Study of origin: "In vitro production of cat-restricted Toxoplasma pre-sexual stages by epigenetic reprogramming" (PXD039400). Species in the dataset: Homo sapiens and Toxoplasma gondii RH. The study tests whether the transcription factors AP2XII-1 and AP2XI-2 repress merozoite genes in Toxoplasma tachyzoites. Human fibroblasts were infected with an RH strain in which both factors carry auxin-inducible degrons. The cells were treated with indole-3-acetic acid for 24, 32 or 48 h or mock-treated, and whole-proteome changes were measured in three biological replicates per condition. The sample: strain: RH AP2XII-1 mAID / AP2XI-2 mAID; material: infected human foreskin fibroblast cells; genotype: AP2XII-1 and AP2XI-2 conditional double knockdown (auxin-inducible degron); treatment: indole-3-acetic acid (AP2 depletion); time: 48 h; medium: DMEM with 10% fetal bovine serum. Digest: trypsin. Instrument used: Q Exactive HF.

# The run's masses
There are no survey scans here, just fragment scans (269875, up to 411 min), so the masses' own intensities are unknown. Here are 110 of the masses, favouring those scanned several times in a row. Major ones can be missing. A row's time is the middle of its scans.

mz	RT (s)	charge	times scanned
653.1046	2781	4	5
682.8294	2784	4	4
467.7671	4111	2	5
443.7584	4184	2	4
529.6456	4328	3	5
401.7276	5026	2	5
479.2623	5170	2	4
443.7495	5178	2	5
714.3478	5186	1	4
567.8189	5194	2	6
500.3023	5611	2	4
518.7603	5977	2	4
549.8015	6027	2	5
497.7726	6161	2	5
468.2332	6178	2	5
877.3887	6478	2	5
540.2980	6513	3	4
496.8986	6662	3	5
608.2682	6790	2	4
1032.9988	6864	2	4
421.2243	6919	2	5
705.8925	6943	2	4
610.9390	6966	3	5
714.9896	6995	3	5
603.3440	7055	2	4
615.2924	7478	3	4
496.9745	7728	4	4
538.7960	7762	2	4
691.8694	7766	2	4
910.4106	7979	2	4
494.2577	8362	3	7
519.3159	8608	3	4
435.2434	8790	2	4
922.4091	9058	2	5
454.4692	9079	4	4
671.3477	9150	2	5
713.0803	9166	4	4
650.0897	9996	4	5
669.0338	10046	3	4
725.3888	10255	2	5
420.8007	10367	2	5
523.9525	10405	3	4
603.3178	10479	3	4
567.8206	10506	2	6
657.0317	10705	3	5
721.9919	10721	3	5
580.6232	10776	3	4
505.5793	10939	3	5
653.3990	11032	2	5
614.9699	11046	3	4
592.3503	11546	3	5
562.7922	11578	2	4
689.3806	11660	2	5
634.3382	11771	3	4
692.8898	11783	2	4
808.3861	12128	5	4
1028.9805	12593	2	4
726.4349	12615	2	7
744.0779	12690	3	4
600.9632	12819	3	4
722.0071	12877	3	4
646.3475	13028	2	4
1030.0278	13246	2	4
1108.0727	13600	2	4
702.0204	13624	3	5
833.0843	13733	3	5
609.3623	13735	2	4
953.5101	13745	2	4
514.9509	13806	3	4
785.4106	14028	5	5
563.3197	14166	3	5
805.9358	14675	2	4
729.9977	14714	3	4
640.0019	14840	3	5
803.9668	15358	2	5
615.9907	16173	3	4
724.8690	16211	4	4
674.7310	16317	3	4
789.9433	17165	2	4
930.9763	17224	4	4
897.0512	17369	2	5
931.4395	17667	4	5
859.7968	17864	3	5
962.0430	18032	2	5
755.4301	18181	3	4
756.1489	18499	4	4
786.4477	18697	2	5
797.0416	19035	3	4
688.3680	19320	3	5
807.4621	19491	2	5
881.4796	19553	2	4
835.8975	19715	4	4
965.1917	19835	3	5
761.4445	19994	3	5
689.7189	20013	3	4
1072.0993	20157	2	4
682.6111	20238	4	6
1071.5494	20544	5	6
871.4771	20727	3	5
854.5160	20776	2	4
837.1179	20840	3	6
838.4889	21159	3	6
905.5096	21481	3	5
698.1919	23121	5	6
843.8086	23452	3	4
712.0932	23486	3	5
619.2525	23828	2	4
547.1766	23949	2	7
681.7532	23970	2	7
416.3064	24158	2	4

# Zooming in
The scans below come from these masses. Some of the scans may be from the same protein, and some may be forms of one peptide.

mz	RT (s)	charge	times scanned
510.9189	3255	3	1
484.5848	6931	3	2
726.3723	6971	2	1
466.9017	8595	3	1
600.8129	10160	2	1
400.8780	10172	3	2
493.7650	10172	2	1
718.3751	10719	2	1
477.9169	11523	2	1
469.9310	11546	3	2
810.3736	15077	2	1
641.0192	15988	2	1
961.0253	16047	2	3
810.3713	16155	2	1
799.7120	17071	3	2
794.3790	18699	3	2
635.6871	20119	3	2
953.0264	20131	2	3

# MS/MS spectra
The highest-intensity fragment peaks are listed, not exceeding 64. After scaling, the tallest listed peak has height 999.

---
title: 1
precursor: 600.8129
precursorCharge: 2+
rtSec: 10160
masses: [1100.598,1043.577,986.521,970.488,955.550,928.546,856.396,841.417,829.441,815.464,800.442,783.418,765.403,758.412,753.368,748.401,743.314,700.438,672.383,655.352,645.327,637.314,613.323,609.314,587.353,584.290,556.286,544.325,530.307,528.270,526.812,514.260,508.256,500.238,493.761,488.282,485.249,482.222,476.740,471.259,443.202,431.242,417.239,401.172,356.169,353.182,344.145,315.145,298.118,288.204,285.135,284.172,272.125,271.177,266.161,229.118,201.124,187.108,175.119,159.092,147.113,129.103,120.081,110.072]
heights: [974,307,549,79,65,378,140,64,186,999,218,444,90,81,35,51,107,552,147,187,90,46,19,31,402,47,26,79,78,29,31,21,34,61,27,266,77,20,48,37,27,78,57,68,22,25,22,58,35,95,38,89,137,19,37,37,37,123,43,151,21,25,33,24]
Fragment matches: imm(H) at 110.072 | imm(F) at 120.081 | y1-18 at 129.103 | y1 at 147.113 | imm(W) at 159.092 | a2 at 187.108 | y2-18 at 266.161 | y2 at 284.172 | y3 at 431.242 | int. WQQ at 443.202 | y7-17^2 at 485.249 | y7^2 at 493.761 | y4 at 544.325 | int. WQQL at 556.286 | y5-17 at 655.352 | y5 at 672.383 | y6-17 at 783.418 | y6 at 800.442 | y7 at 986.521
Likeliest peptide: DVWQQLFHK
Conf.: 99%
Source protein: Dense-granule antigen DG32 (BN1205_052910, B9PYT2, Toxoplasma gondii)
Likely co-fragmented peptide: VGDLDLVAELR (2+, m/z 600.34): y1 at 175.119 | b3 at 272.125 | y2 at 288.204 | y4 at 488.282 | b5 at 500.238 | y5 at 587.353 | b6 at 613.323 | y6 at 700.438 | y7 at 815.464 | y8 at 928.546 | y9 at 1043.577 | y10 at 1100.598

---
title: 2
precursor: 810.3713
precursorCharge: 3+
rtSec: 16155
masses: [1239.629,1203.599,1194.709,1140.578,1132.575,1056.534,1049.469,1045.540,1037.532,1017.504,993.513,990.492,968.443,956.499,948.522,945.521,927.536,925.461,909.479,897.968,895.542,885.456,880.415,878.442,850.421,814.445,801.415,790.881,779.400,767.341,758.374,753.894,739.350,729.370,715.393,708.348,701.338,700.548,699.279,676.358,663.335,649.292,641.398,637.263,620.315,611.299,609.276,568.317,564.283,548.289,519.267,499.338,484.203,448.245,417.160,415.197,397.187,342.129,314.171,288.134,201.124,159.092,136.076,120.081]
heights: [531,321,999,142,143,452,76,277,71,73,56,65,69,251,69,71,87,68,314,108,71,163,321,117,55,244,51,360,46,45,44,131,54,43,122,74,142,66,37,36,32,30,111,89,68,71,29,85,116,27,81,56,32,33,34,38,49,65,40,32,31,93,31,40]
Fragment matches: none made
Likeliest peptide: unidentified

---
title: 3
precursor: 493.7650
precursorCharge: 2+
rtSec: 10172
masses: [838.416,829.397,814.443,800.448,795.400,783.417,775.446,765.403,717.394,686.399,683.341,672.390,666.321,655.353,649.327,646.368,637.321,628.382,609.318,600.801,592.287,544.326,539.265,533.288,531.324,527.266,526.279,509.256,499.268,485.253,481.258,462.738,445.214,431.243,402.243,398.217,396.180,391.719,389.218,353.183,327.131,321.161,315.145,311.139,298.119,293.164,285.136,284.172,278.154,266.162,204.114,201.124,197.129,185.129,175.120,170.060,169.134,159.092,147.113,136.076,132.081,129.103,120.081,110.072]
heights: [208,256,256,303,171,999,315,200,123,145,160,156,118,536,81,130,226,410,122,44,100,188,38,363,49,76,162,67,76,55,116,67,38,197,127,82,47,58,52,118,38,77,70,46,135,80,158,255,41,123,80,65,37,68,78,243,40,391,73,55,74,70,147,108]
Relative to scan 1, the neutral mass is about 214.10 Da lighter. Recurring here: scan 1's y1, y2, y3, y4, y5 and y6.
Fragment matches: imm(H) at 110.072 | imm(F) at 120.081 | y1-18 at 129.103 | y1 at 147.113 | imm(W) at 159.092 | y2-18 at 266.162 | y2 at 284.172 | b2-17 at 298.119 | b2 at 315.145 | int. QLF at 389.218 | y3 at 431.243 | precursor-17^2 at 485.253 | int. QLFH at 526.279 | b4-17 at 539.265 | y4 at 544.326 | y5-17 at 655.353 | y5 at 672.390 | y6-17 at 783.417 | y6 at 800.448
Likeliest peptide: WQQLFHK
Conf.: 99%
Source protein: Dense-granule antigen DG32 (BN1205_052910, B9PYT2, Toxoplasma gondii)

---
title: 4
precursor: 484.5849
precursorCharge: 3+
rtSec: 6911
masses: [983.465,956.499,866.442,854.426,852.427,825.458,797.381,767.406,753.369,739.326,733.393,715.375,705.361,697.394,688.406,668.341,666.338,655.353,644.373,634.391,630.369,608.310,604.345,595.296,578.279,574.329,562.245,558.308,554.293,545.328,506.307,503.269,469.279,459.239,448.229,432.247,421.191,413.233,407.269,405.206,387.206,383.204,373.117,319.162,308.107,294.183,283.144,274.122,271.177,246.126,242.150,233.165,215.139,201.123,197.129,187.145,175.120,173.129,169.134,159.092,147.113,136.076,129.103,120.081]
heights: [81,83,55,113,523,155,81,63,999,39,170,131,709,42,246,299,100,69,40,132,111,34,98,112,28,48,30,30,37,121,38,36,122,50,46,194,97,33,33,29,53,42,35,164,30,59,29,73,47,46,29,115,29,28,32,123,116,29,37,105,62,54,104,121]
Fragment matches: imm(F) at 120.081 | y1-18 at 129.103 | y1 at 147.113 | imm(W) at 159.092 | y2 at 294.183 | y3 at 407.269 | b5 at 469.279 | y4 at 554.293 | y5-64 at 604.345 | b6 at 655.353 | y5 at 668.341 | y6-64 at 733.393 | y6 at 797.381 | y7 at 983.465
Likeliest peptide: SGKPVWENM(+15.99)LFK
Conf.: 99%
Source protein: Dense-granule antigen DG32 (BN1205_052910, B9PYT2, Toxoplasma gondii)
Likely co-fragmented peptide: LFC(+57.02)LIGDK (2+, m/z 483.26): y3 at 319.162 | b3 at 421.191 | y4 at 432.247 | y5 at 545.328 | y6 at 705.361 | y7 at 852.427

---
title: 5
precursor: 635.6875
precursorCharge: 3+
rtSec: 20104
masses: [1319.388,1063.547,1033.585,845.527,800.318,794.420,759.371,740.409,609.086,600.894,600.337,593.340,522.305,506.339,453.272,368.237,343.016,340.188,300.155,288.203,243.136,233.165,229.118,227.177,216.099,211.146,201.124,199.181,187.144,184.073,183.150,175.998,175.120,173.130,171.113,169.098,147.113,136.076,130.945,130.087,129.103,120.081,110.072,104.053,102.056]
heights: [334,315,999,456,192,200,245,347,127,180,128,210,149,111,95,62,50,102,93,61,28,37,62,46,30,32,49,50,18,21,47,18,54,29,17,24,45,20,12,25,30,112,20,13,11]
Fragment matches: imm(E) at 102.056 | imm(M) at 104.053 | imm(F) at 120.081 | y1-18 at 129.103 | y1-17 at 130.087 | y1 at 147.113 | int. PI-28 at 183.150 | a2 at 201.124 | int. PI at 211.146 | int. TN at 216.099 | b2 at 229.118 | int. IE at 243.136 | b3 at 300.155 | int. PIE at 340.188 | int. PIEL at 453.272 | y4 at 506.339 | int. PIELF at 600.337 | b7 at 759.371 | y7 at 845.527 | y9 at 1033.585
Likeliest peptide: VEALTNMISTPIELFVK
Conf.: 90%
Source protein: Dense-granule antigen DG32 (BN1205_052910, B9PYT2, Toxoplasma gondii)

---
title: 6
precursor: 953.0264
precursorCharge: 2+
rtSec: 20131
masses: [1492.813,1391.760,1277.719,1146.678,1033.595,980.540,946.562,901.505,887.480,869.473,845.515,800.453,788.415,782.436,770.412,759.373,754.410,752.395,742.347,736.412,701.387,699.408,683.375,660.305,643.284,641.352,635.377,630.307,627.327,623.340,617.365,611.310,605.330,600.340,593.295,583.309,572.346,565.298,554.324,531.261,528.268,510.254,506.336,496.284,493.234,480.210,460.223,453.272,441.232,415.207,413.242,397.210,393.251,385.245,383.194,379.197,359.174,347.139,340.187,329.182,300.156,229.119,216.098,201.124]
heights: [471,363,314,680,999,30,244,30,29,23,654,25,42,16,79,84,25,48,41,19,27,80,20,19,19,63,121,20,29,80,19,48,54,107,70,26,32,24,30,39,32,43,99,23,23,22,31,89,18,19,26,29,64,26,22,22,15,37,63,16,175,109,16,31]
The same neutral mass as scan 5, in a different charge state and at about the same time. Recurring here: that scan's b2, b3, b7, y4, y7 and y9.
Fragment matches: a2 at 201.124 | int. TN at 216.098 | b2 at 229.119 | b3 at 300.156 | int. LTN at 329.182 | int. PIE at 340.187 | int. TNM at 347.139 | int. NMI at 359.174 | a4 at 385.245 | y3 at 393.251 | b4 at 413.242 | int. TPIE at 441.232 | int. PIEL at 453.272 | int. LTNM at 460.223 | y4 at 506.336 | int. PIELF at 600.340 | b6-17 at 611.310 | y5-18 at 617.365 | y5 at 635.377 | int. PIELFV at 699.408 | b7-17 at 742.347 | b7 at 759.373 | y7 at 845.515 | y8 at 946.562 | y9 at 1033.595 | y10 at 1146.678 | y11 at 1277.719 | y12 at 1391.760 | y13 at 1492.813
Likeliest peptide: VEALTNMISTPIELFVK
Conf.: 99%
Source protein: Dense-granule antigen DG32 (BN1205_052910, B9PYT2, Toxoplasma gondii)

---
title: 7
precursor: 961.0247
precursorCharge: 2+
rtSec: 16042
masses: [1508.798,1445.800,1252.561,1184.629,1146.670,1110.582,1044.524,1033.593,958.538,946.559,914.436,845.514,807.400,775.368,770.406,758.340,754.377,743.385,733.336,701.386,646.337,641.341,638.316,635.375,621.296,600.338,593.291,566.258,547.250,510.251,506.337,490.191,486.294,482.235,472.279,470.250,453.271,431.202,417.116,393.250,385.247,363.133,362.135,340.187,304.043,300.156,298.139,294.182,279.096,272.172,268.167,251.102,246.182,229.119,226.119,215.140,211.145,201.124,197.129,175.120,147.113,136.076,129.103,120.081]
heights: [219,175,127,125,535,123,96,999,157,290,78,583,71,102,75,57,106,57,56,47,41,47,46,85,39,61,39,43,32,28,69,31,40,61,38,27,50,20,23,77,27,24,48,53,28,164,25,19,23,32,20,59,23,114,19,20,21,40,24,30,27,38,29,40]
Relative to scan 5, the neutral mass is about 15.99 Da heavier. The peaks in common include that scan's b2, b3, y1, y4, y7 and y9. Moved by the same mass: scan 5's b7 to 775.368.
Fragment matches: imm(F) at 120.081 | y1-18 at 129.103 | y1 at 147.113 | int. LT-18 at 197.129 | a2 at 201.124 | int. PI at 211.145 | int. LT at 215.140 | b2 at 229.119 | y2 at 246.182 | b3 at 300.156 | int. PIE at 340.187 | int. TNM(+15.99) at 363.133 | y3 at 393.250 | int. PIEL at 453.271 | y4 at 506.337 | int. PIELF at 600.338 | y5 at 635.375 | b7-17 at 758.340 | b7 at 775.368 | y7 at 845.514 | y8 at 946.559 | y9 at 1033.593 | y10 at 1146.670 | y13 at 1508.798
Likeliest peptide: VEALTNM(+15.99)ISTPIELFVK
Conf.: 99%
Source protein: Dense-granule antigen DG32 (BN1205_052910, B9PYT2, Toxoplasma gondii)

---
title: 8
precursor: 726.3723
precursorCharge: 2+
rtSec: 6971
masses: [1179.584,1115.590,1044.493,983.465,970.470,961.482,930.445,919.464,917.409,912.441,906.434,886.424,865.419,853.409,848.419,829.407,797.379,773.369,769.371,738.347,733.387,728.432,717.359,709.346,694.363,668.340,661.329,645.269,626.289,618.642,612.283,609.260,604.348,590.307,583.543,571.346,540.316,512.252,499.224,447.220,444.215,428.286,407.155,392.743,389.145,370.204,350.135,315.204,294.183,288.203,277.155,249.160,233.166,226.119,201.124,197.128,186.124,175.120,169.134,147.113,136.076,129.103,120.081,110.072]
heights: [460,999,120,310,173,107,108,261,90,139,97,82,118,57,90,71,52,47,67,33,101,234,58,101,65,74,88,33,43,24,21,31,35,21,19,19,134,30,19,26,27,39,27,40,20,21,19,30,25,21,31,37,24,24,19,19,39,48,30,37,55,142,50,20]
Same neutral mass as scan 4, in a different charge state. Recurring here: that scan's y1, y2, y5, y6 and y7.
Fragment matches: imm(F) at 120.081 | y1-18 at 129.103 | y1 at 147.113 | y2-17 at 277.155 | y2 at 294.183 | b4 at 370.204 | int. PVWE at 512.252 | y9^2 at 590.307 | y5-64 at 604.348 | int. PVWEN at 626.289 | y5 at 668.340 | precursor-18^2 at 717.359 | y6-64 at 733.387 | y6 at 797.379 | y7-64 at 919.464 | y7 at 983.465 | y9-64 at 1115.590 | y9 at 1179.584
Likeliest peptide: SGKPVWENM(+15.99)LFK
Conf.: 99%
Source protein: Dense-granule antigen DG32 (BN1205_052910, B9PYT2, Toxoplasma gondii)

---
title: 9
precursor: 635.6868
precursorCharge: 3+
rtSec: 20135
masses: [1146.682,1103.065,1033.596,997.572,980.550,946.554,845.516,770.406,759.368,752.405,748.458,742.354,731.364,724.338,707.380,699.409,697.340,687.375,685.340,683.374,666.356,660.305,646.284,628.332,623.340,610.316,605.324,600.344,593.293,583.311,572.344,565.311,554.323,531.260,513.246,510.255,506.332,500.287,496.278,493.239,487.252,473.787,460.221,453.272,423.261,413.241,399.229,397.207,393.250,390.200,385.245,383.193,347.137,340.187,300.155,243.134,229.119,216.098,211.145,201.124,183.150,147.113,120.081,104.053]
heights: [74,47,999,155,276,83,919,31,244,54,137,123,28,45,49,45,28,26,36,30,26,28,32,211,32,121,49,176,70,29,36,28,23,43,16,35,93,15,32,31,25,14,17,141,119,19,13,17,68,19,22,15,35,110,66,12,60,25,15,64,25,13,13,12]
Same neutral mass as scan 6, at another charge and at about the same time. Recurring here: that scan's b3, b4, b7, y3, y4, y7, y9 and y10.
Fragment matches: imm(M) at 104.053 | imm(F) at 120.081 | y1 at 147.113 | int. PI-28 at 183.150 | a2 at 201.124 | int. PI at 211.145 | int. TN at 216.098 | b2 at 229.119 | int. IE at 243.134 | b3 at 300.155 | int. PIE at 340.187 | int. TNM at 347.137 | a4 at 385.245 | y3 at 393.250 | b4 at 413.241 | y7^2 at 423.261 | int. PIEL at 453.272 | int. LTNM at 460.221 | y8^2 at 473.787 | b5-18 at 496.278 | y4 at 506.332 | int. PIELF at 600.344 | b6-18 at 610.316 | b6 at 628.332 | y12-18^2 at 687.375 | int. PIELFV at 699.409 | y6 at 748.458 | b7 at 759.368 | y7 at 845.516 | y9 at 1033.596 | y10 at 1146.682
Likeliest peptide: VEALTNMISTPIELFVK
Conf.: 99%
Source protein: Dense-granule antigen DG32 (BN1205_052910, B9PYT2, Toxoplasma gondii)

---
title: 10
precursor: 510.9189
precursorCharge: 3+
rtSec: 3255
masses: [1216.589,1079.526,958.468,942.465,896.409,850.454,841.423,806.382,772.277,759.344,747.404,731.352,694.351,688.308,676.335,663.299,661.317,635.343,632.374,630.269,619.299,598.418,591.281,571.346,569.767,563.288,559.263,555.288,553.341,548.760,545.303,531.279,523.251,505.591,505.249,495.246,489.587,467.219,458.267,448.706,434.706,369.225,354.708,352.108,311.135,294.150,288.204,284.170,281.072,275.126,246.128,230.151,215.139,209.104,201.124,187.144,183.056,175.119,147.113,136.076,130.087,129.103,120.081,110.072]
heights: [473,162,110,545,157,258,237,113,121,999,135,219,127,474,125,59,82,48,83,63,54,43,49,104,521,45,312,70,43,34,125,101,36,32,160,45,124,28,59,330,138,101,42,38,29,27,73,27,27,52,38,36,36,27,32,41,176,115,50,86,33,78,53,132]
Fragment matches: imm(H) at 110.072 | y1-18 at 129.103 | y1-17 at 130.087 | y1 at 147.113 | y2-64 at 230.151 | y2 at 294.150 | b7^2 at 448.706 | precursor-64^3 at 489.587 | b8^2 at 505.249 | b4 at 559.263 | b9^2 at 569.767 | y5-64 at 571.346 | b10^2 at 619.299 | y5 at 635.343 | b5 at 688.308 | a6 at 731.352 | b6 at 759.344 | b7 at 896.409
Likeliest peptide: RWTDEAHIEVM(+15.99)K
Conf.: 99%
Source protein: Dense-granule antigen DG32 (BN1205_052910, B9PYT2, Toxoplasma gondii)

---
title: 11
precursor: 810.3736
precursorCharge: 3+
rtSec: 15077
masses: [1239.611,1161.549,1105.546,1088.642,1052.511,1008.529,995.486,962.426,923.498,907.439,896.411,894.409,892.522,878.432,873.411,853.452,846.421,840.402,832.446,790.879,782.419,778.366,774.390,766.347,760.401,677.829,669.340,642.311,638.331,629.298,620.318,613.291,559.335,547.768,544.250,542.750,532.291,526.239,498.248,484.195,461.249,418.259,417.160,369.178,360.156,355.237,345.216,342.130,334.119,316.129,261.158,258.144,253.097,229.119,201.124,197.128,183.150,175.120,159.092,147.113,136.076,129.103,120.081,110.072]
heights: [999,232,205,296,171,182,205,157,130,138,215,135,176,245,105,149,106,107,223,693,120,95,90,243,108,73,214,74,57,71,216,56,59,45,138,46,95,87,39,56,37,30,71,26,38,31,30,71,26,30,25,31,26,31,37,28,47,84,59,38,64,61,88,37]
Fragment matches: imm(H) at 110.072 | y1-18 at 129.103 | y1 at 147.113 | imm(W) at 159.092 | b2 at 316.129 | int. PED at 342.130 | y4 at 461.249 | b3-18 at 484.195 | y5 at 532.291 | y11^2 at 620.318 | y6 at 669.340 | y12^2 at 677.829 | y7 at 782.419 | y14^2 at 790.879 | y15^2 at 840.402 | y8 at 853.452 | y11 at 1239.611
Likeliest peptide: EWWM(+15.99)TVPEDPW(+31.99)AALHAGAWK
Conf.: 85%
Competing matches: something unlisted, 15%
Source protein: Dense-granule antigen DG32 (BN1205_052910, B9PYT2, Toxoplasma gondii)

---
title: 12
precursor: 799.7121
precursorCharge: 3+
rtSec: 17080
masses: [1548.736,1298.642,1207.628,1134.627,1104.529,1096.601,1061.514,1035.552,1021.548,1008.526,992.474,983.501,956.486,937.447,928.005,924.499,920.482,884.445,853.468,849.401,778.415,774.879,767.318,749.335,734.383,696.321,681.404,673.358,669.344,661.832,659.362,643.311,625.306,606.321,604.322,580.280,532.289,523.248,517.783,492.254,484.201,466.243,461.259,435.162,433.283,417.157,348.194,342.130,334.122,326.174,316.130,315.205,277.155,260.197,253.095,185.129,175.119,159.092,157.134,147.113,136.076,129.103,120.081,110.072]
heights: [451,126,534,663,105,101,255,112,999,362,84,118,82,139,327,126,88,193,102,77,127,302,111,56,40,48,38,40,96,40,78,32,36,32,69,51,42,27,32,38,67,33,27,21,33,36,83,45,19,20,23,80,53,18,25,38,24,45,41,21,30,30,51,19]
Against scan 11, the neutral mass is about 31.98 Da lighter. Shared peaks include scan 11's b2, y1, y4, y5, y6 and y8. Moved by the same mass, divided by the ion's charge: scan 11's y11 to 1207.628, y11^2 to 604.322, y12^2 to 661.832, y14^2 to 774.879.
Fragment matches: imm(H) at 110.072 | y1-18 at 129.103 | y1 at 147.113 | imm(W) at 159.092 | b2 at 316.130 | int. PED at 342.130 | y4 at 461.259 | b3-18 at 484.201 | y5 at 532.289 | y11^2 at 604.322 | y12^2 at 661.832 | y6 at 669.344 | y14^2 at 774.879 | y8 at 853.468 | y9 at 924.499 | y11 at 1207.628 | y14 at 1548.736
Likeliest peptide: EWWM(+15.99)TVPEDPWAALHAGAWK
Conf.: 99%
Source protein: Dense-granule antigen DG32 (BN1205_052910, B9PYT2, Toxoplasma gondii)

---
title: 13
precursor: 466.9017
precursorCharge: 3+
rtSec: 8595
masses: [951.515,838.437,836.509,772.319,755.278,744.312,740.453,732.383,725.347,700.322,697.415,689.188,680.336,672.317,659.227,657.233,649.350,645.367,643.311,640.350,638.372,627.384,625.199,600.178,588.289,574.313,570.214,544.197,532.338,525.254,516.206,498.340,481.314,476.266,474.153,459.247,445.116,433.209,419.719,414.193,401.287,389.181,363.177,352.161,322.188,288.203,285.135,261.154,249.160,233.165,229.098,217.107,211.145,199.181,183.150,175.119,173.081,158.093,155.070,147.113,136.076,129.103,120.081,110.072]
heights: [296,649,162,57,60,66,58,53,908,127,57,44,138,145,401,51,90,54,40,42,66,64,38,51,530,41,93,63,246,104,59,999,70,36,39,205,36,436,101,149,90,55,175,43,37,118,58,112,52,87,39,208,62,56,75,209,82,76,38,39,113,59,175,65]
Fragment matches: imm(Y) at 136.076 | y1-17 at 158.093 | y1 at 175.119 | a2 at 249.160 | y2 at 288.203 | y3 at 401.287 | y4-17 at 481.314 | y4 at 498.340 | a4 at 516.206 | b4 at 544.197 | y5 at 627.384 | y10^2 at 643.311 | b5 at 659.227 | a6 at 744.312 | b6-17 at 755.278 | b6 at 772.319
Likeliest peptide: LYNEDLEPLLR and an aluminium ion in place of three protons (+23.958 Da), position not fixed by the fragments
Conf.: 90%
Source protein: Dense-granule antigen DG32 (BN1205_052910, B9PYT2, Toxoplasma gondii)

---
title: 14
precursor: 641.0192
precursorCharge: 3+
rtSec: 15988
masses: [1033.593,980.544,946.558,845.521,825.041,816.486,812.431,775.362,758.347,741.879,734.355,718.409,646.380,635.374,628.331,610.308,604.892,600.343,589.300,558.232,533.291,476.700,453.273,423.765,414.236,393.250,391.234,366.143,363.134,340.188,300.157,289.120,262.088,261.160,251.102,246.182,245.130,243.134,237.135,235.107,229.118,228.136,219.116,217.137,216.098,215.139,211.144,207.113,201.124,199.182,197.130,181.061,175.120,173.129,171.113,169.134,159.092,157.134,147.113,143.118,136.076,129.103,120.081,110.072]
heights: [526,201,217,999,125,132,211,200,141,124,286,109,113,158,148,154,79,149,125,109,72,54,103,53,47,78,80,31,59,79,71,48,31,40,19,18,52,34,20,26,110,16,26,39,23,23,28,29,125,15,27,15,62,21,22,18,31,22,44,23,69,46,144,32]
The same neutral mass as scan 7, in a different charge state. The peaks in common include that scan's b7, y1, y2, y3, y5, y7, y8 and y9.
Fragment matches: imm(F) at 120.081 | y1-18 at 129.103 | y1 at 147.113 | y3^2 at 197.130 | a2 at 201.124 | int. PI at 211.144 | int. LT at 215.139 | int. TN at 216.098 | b2 at 229.118 | int. IE at 243.134 | y2 at 246.182 | int. LF at 261.160 | int. NM(+15.99) at 262.088 | b3 at 300.157 | int. PIE at 340.188 | int. TNM(+15.99) at 363.134 | y3 at 393.250 | int. PIEL at 453.273 | int. PIELF at 600.343 | b6-18 at 610.308 | b6 at 628.331 | y5 at 635.374 | b7-17 at 758.347 | b7 at 775.362 | y7 at 845.521 | y8 at 946.558 | y9 at 1033.593
Likeliest peptide: VEALTNM(+15.99)ISTPIELFVK
Conf.: 99%
Source protein: Dense-granule antigen DG32 (BN1205_052910, B9PYT2, Toxoplasma gondii)

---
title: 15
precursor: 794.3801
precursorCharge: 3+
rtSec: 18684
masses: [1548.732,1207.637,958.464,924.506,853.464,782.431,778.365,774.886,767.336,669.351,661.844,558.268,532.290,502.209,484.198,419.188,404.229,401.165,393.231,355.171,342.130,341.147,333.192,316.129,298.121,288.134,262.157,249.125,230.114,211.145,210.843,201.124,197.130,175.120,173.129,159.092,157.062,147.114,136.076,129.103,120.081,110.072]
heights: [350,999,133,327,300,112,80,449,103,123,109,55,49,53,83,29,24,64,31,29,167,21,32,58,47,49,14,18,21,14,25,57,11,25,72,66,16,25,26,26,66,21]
Against scan 12, this peptide measures about 16.00 Da lighter. Recurring here: that scan's y1, y5, y6, y8, y9, y11, y12^2 and y14^2.
Fragment matches: imm(H) at 110.072 | y1-18 at 129.103 | y1 at 147.114 | imm(W) at 159.092 | int. TV-28 at 173.129 | int. VP at 197.130 | int. TV at 201.124 | a2 at 288.134 | b2-18 at 298.121 | b2 at 316.129 | y2 at 333.192 | int. PED at 342.130 | y3 at 404.229 | b3-18 at 484.198 | b3 at 502.209 | y5 at 532.290 | y12^2 at 661.844 | y6 at 669.351 | y14^2 at 774.886 | y7 at 782.431 | y8 at 853.464 | y9 at 924.506 | y11 at 1207.637
Likeliest peptide: EWWMTVPEDPWAALHAGAWK
Conf.: 99%
Source protein: Dense-granule antigen DG32 (BN1205_052910, B9PYT2, Toxoplasma gondii)

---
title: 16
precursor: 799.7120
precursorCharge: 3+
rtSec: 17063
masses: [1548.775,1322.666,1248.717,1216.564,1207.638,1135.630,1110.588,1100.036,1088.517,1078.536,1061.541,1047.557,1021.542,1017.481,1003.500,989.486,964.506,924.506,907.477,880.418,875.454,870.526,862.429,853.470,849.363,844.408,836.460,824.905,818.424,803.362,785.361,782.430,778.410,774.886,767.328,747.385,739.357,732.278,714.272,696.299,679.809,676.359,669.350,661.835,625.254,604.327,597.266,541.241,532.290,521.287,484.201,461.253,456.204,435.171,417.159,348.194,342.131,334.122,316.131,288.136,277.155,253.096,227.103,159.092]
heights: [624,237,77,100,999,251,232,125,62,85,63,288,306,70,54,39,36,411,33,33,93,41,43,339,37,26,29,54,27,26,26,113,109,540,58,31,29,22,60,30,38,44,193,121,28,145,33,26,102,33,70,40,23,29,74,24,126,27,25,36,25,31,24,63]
Same precursor as scan 12 and at about the same time. Recurring here: that scan's y5, y6, y8, y9, y11, y11^2, y12^2 and y14^2.
Fragment matches: imm(W) at 159.092 | int. PE at 227.103 | a2 at 288.136 | b2 at 316.131 | int. WM(+15.99) at 334.122 | int. PED at 342.131 | int. WM(+15.99)T-18 at 417.159 | int. WM(+15.99)T at 435.171 | y4 at 461.253 | b3-18 at 484.201 | y5 at 532.290 | y11^2 at 604.327 | y12^2 at 661.835 | y6 at 669.350 | int. PWAALH at 676.359 | int. PEDPWA at 696.299 | b5-18 at 732.278 | y14^2 at 774.886 | y7 at 782.430 | b6-64 at 785.361 | b6 at 849.363 | y8 at 853.470 | y9-17 at 907.477 | y9 at 924.506 | y10 at 1110.588 | y11 at 1207.638 | y12 at 1322.666 | y14 at 1548.775
Likeliest peptide: EWWM(+15.99)TVPEDPWAALHAGAWK
Conf.: 99%
Source protein: Dense-granule antigen DG32 (BN1205_052910, B9PYT2, Toxoplasma gondii)

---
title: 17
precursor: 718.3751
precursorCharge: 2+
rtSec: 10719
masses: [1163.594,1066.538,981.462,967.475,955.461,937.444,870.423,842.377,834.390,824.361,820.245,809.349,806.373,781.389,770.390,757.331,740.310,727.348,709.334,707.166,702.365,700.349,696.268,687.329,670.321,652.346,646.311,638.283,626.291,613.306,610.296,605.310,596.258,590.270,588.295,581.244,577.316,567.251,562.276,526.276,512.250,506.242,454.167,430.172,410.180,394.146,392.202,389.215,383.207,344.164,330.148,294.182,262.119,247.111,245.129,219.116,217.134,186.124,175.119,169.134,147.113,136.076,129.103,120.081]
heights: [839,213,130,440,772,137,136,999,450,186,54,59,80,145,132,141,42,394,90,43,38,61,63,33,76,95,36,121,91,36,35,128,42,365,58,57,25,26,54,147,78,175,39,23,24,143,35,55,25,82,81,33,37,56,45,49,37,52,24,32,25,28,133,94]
Against scan 8, the neutral mass is about 15.99 Da lighter. The peaks in common include that scan's y1 and y2. Shifted by that mass: scan 8's y5 to 652.346, y6 to 781.389, y7 to 967.475, y9 to 1163.594.
Fragment matches: imm(F) at 120.081 | y1-18 at 129.103 | y1 at 147.113 | y2 at 294.182 | int. PVW at 383.207 | int. MLF at 392.202 | int. WEN at 430.172 | b9-18^2 at 506.242 | int. PVWE at 512.250 | int. PVWEN at 626.291 | y5 at 652.346 | int. PVWENM at 757.331 | y6 at 781.389 | y7 at 967.475 | y8 at 1066.538 | y9 at 1163.594
Likeliest peptide: SGKPVWENMLFK
Conf.: 99%
Source protein: Dense-granule antigen DG32 (BN1205_052910, B9PYT2, Toxoplasma gondii)

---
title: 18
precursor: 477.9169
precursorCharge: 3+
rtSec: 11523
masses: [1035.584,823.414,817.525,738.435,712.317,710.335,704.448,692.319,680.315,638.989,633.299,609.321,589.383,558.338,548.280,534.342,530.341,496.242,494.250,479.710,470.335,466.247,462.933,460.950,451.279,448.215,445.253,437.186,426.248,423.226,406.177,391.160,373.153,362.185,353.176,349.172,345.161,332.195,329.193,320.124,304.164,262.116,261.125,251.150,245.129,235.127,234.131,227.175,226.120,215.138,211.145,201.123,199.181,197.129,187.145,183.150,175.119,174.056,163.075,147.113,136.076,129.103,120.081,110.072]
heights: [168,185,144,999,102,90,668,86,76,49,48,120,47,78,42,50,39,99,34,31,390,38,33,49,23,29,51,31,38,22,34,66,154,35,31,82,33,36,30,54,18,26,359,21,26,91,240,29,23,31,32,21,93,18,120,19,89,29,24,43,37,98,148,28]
Fragment matches: imm(F) at 120.081 | y1-18 at 129.103 | y1 at 147.113 | y3 at 349.172 | a3 at 353.176 | b4 at 494.250 | y4 at 496.242 | y5 at 609.321 | b6-18 at 692.319 | b6 at 710.335 | b7 at 823.414
Likeliest peptide: LKDLESILFDSK with an aluminium ion in place of three protons (+23.958 Da); the site is not settled
Conf.: 90%
Source protein: Dense-granule antigen DG32 (BN1205_052910, B9PYT2, Toxoplasma gondii)

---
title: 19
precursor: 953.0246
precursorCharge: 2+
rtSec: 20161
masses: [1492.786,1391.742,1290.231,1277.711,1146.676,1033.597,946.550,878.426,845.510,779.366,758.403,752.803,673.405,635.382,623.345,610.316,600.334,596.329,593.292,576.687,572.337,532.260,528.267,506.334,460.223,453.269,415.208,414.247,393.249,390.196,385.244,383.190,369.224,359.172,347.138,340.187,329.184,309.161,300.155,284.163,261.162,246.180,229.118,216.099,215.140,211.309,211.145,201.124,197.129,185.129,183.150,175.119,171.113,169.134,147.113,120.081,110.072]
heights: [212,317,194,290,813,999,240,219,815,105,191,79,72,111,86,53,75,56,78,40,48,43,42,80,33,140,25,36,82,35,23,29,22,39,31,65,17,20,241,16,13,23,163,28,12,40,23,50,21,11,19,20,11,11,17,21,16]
The same precursor as scan 6. Shared peaks include scan 6's y5, y7, y8, y9, y10, y11, y12 and y13.
Fragment matches: imm(F) at 120.081 | y1 at 147.113 | int. PI-28 at 183.150 | int. AL at 185.129 | int. LT-18 at 197.129 | a2 at 201.124 | int. PI at 211.145 | int. LT at 215.140 | int. TN at 216.099 | b2 at 229.118 | y2 at 246.180 | b3 at 300.155 | int. LTN at 329.184 | int. PIE at 340.187 | int. TNM at 347.138 | int. NMI at 359.172 | y3 at 393.249 | int. PIEL at 453.269 | int. LTNM at 460.223 | y4 at 506.334 | b6-18 at 610.316 | y5 at 635.382 | y7 at 845.510 | y8 at 946.550 | y9 at 1033.597 | y10 at 1146.676 | y11 at 1277.711 | y12 at 1391.742 | y13 at 1492.786
Likeliest peptide: VEALTNMISTPIELFVK
Conf.: 99%
Source protein: Dense-granule antigen DG32 (BN1205_052910, B9PYT2, Toxoplasma gondii)

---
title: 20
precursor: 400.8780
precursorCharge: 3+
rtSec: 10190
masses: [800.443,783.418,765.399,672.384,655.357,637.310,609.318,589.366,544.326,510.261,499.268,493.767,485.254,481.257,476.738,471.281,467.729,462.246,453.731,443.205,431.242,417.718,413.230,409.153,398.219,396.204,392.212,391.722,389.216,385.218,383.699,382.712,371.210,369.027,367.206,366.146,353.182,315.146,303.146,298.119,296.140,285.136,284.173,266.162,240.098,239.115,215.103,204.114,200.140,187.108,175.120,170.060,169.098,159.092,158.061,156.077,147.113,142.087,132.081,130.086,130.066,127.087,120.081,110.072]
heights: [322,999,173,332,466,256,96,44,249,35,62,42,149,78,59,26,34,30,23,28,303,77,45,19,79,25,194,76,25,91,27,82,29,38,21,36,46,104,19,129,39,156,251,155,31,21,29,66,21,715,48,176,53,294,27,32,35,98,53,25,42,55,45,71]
Same neutral mass as scan 1, at another charge and at about the same time. Shared peaks include that scan's y1, y2, y3, y4, y5, y6 and y7^2.
Fragment matches: imm(H) at 110.072 | imm(F) at 120.081 | y1-17 at 130.086 | y1 at 147.113 | imm(W) at 159.092 | a2 at 187.108 | b2 at 215.103 | y2-18 at 266.162 | y2 at 284.173 | int. FH at 285.136 | int. WQ at 315.146 | y6-17^2 at 392.212 | int. LFH at 398.219 | y3-18 at 413.230 | y3 at 431.242 | int. WQQ at 443.205 | y7-17^2 at 485.254 | y7^2 at 493.767 | y4 at 544.326 | y5-17 at 655.357 | y5 at 672.384 | y6-17 at 783.418 | y6 at 800.443
Likeliest peptide: DVWQQLFHK
Conf.: 99%
Source protein: Dense-granule antigen DG32 (BN1205_052910, B9PYT2, Toxoplasma gondii)

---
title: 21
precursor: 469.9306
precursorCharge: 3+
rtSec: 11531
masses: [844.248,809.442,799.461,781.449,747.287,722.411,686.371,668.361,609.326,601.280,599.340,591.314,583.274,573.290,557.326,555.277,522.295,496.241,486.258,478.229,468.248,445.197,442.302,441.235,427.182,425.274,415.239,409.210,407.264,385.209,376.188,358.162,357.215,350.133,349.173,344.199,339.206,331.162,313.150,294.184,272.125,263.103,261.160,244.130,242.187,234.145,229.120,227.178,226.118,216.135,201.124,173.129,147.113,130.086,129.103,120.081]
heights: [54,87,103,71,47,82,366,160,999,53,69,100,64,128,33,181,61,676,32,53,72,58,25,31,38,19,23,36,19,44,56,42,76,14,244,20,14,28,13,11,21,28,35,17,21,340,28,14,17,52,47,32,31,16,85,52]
Against scan 18, this peptide measures about 23.96 Da lighter. The peaks in common include scan 18's y1, y3, y4 and y5. Shifted by that mass: that scan's b6 to 686.371, b7 to 799.461.
Fragment matches: imm(F) at 120.081 | y1-18 at 129.103 | y1-17 at 130.086 | y1 at 147.113 | int. SI-28 at 173.129 | int. SI at 201.124 | y2-18 at 216.135 | int. IL at 227.178 | int. DL at 229.120 | y2 at 234.145 | b2 at 242.187 | int. KD at 244.130 | int. LF at 261.160 | int. FD at 263.103 | y3-18 at 331.162 | b3-18 at 339.206 | y3 at 349.173 | int. FDS at 350.133 | b3 at 357.215 | int. DLE at 358.162 | int. LFD at 376.188 | int. DLES at 445.197 | y4-18 at 478.229 | int. KDLE at 486.258 | y4 at 496.241 | y5-18 at 591.314 | b5 at 599.340 | y5 at 609.326 | b6-18 at 668.361 | b6 at 686.371 | y6 at 722.411 | b7-18 at 781.449 | b7 at 799.461 | y7 at 809.442
Likeliest peptide: LKDLESILFDSK
Conf.: 98%
Source protein: Dense-granule antigen DG32 (BN1205_052910, B9PYT2, Toxoplasma gondii)

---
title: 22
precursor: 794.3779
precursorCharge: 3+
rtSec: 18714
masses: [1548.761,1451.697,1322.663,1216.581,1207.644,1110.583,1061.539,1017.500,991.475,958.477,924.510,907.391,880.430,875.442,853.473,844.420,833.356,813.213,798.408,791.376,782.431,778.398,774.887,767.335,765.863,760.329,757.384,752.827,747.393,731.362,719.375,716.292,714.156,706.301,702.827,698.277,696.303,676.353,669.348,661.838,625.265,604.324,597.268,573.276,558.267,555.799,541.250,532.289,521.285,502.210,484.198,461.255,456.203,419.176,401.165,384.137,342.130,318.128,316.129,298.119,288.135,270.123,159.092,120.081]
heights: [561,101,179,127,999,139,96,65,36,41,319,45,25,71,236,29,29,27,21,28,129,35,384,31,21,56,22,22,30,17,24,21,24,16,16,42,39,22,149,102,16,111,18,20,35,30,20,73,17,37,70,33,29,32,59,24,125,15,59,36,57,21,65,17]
Same precursor as scan 15. Recurring here: that scan's y5, y6, y7, y8, y9, y11, y12^2 and y14^2.
Fragment matches: imm(W) at 159.092 | a2 at 288.135 | b2-18 at 298.119 | b2 at 316.129 | int. WM at 318.128 | int. PED at 342.130 | int. WMT-18 at 401.165 | int. WMT at 419.176 | y4 at 461.255 | b3-18 at 484.198 | b3 at 502.210 | y5 at 532.289 | y10^2 at 555.799 | y11^2 at 604.324 | int. PEDPW at 625.265 | y12^2 at 661.838 | y6 at 669.348 | int. PWAALH at 676.353 | int. PEDPWA at 696.303 | b5-18 at 716.292 | y14^2 at 774.887 | y7 at 782.431 | b6 at 833.356 | y8 at 853.473 | y9 at 924.510 | y10 at 1110.583 | y11 at 1207.644 | y12 at 1322.663 | y13 at 1451.697 | y14 at 1548.761
Likeliest peptide: EWWMTVPEDPWAALHAGAWK
Conf.: 99%
Source protein: Dense-granule antigen DG32 (BN1205_052910, B9PYT2, Toxoplasma gondii)

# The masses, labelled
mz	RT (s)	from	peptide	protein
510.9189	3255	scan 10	RWTDEAHIEVM(+15.99)K	Dense-granule antigen DG32 (B9PYT2)
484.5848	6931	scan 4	SGKPVWENM(+15.99)LFK	Dense-granule antigen DG32 (B9PYT2)
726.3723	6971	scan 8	SGKPVWENM(+15.99)LFK	Dense-granule antigen DG32 (B9PYT2)
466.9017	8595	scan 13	LYNEDLEPLLR with an aluminium ion in place of three protons (+23.958 Da) (unlocalised)	Dense-granule antigen DG32 (B9PYT2)
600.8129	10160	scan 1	DVWQQLFHK	Dense-granule antigen DG32 (B9PYT2)
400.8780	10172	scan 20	DVWQQLFHK	Dense-granule antigen DG32 (B9PYT2)
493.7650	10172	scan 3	WQQLFHK	Dense-granule antigen DG32 (B9PYT2)
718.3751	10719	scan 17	SGKPVWENMLFK	Dense-granule antigen DG32 (B9PYT2)
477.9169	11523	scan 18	LKDLESILFDSK with an aluminium ion in place of three protons (+23.958 Da); the site is not settled	Dense-granule antigen DG32 (B9PYT2)
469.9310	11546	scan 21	LKDLESILFDSK	Dense-granule antigen DG32 (B9PYT2)
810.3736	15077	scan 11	EWWM(+15.99)TVPEDPW(+31.99)AALHAGAWK	Dense-granule antigen DG32 (B9PYT2)
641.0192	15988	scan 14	VEALTNM(+15.99)ISTPIELFVK	Dense-granule antigen DG32 (B9PYT2)
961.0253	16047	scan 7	VEALTNM(+15.99)ISTPIELFVK	Dense-granule antigen DG32 (B9PYT2)
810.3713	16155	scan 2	unlabelled	-
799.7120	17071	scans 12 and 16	EWWM(+15.99)TVPEDPWAALHAGAWK	Dense-granule antigen DG32 (B9PYT2)
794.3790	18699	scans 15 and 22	EWWMTVPEDPWAALHAGAWK	Dense-granule antigen DG32 (B9PYT2)
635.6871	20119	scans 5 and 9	VEALTNMISTPIELFVK	Dense-granule antigen DG32 (B9PYT2)
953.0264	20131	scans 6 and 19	VEALTNMISTPIELFVK	Dense-granule antigen DG32 (B9PYT2)

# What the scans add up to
- Scans 1, 3, 4, 5, 6, 7, 8, 9, 10, 11, 12, 13, 14, 15, 16, 17, 18, 19, 20, 21 and 22: 8 peptides of Dense-granule antigen DG32 (BN1205_052910, B9PYT2, Toxoplasma gondii). These scans cover residues 119-156, 205-224, 229-239, 244-255 and 261-272 of its 300 residues.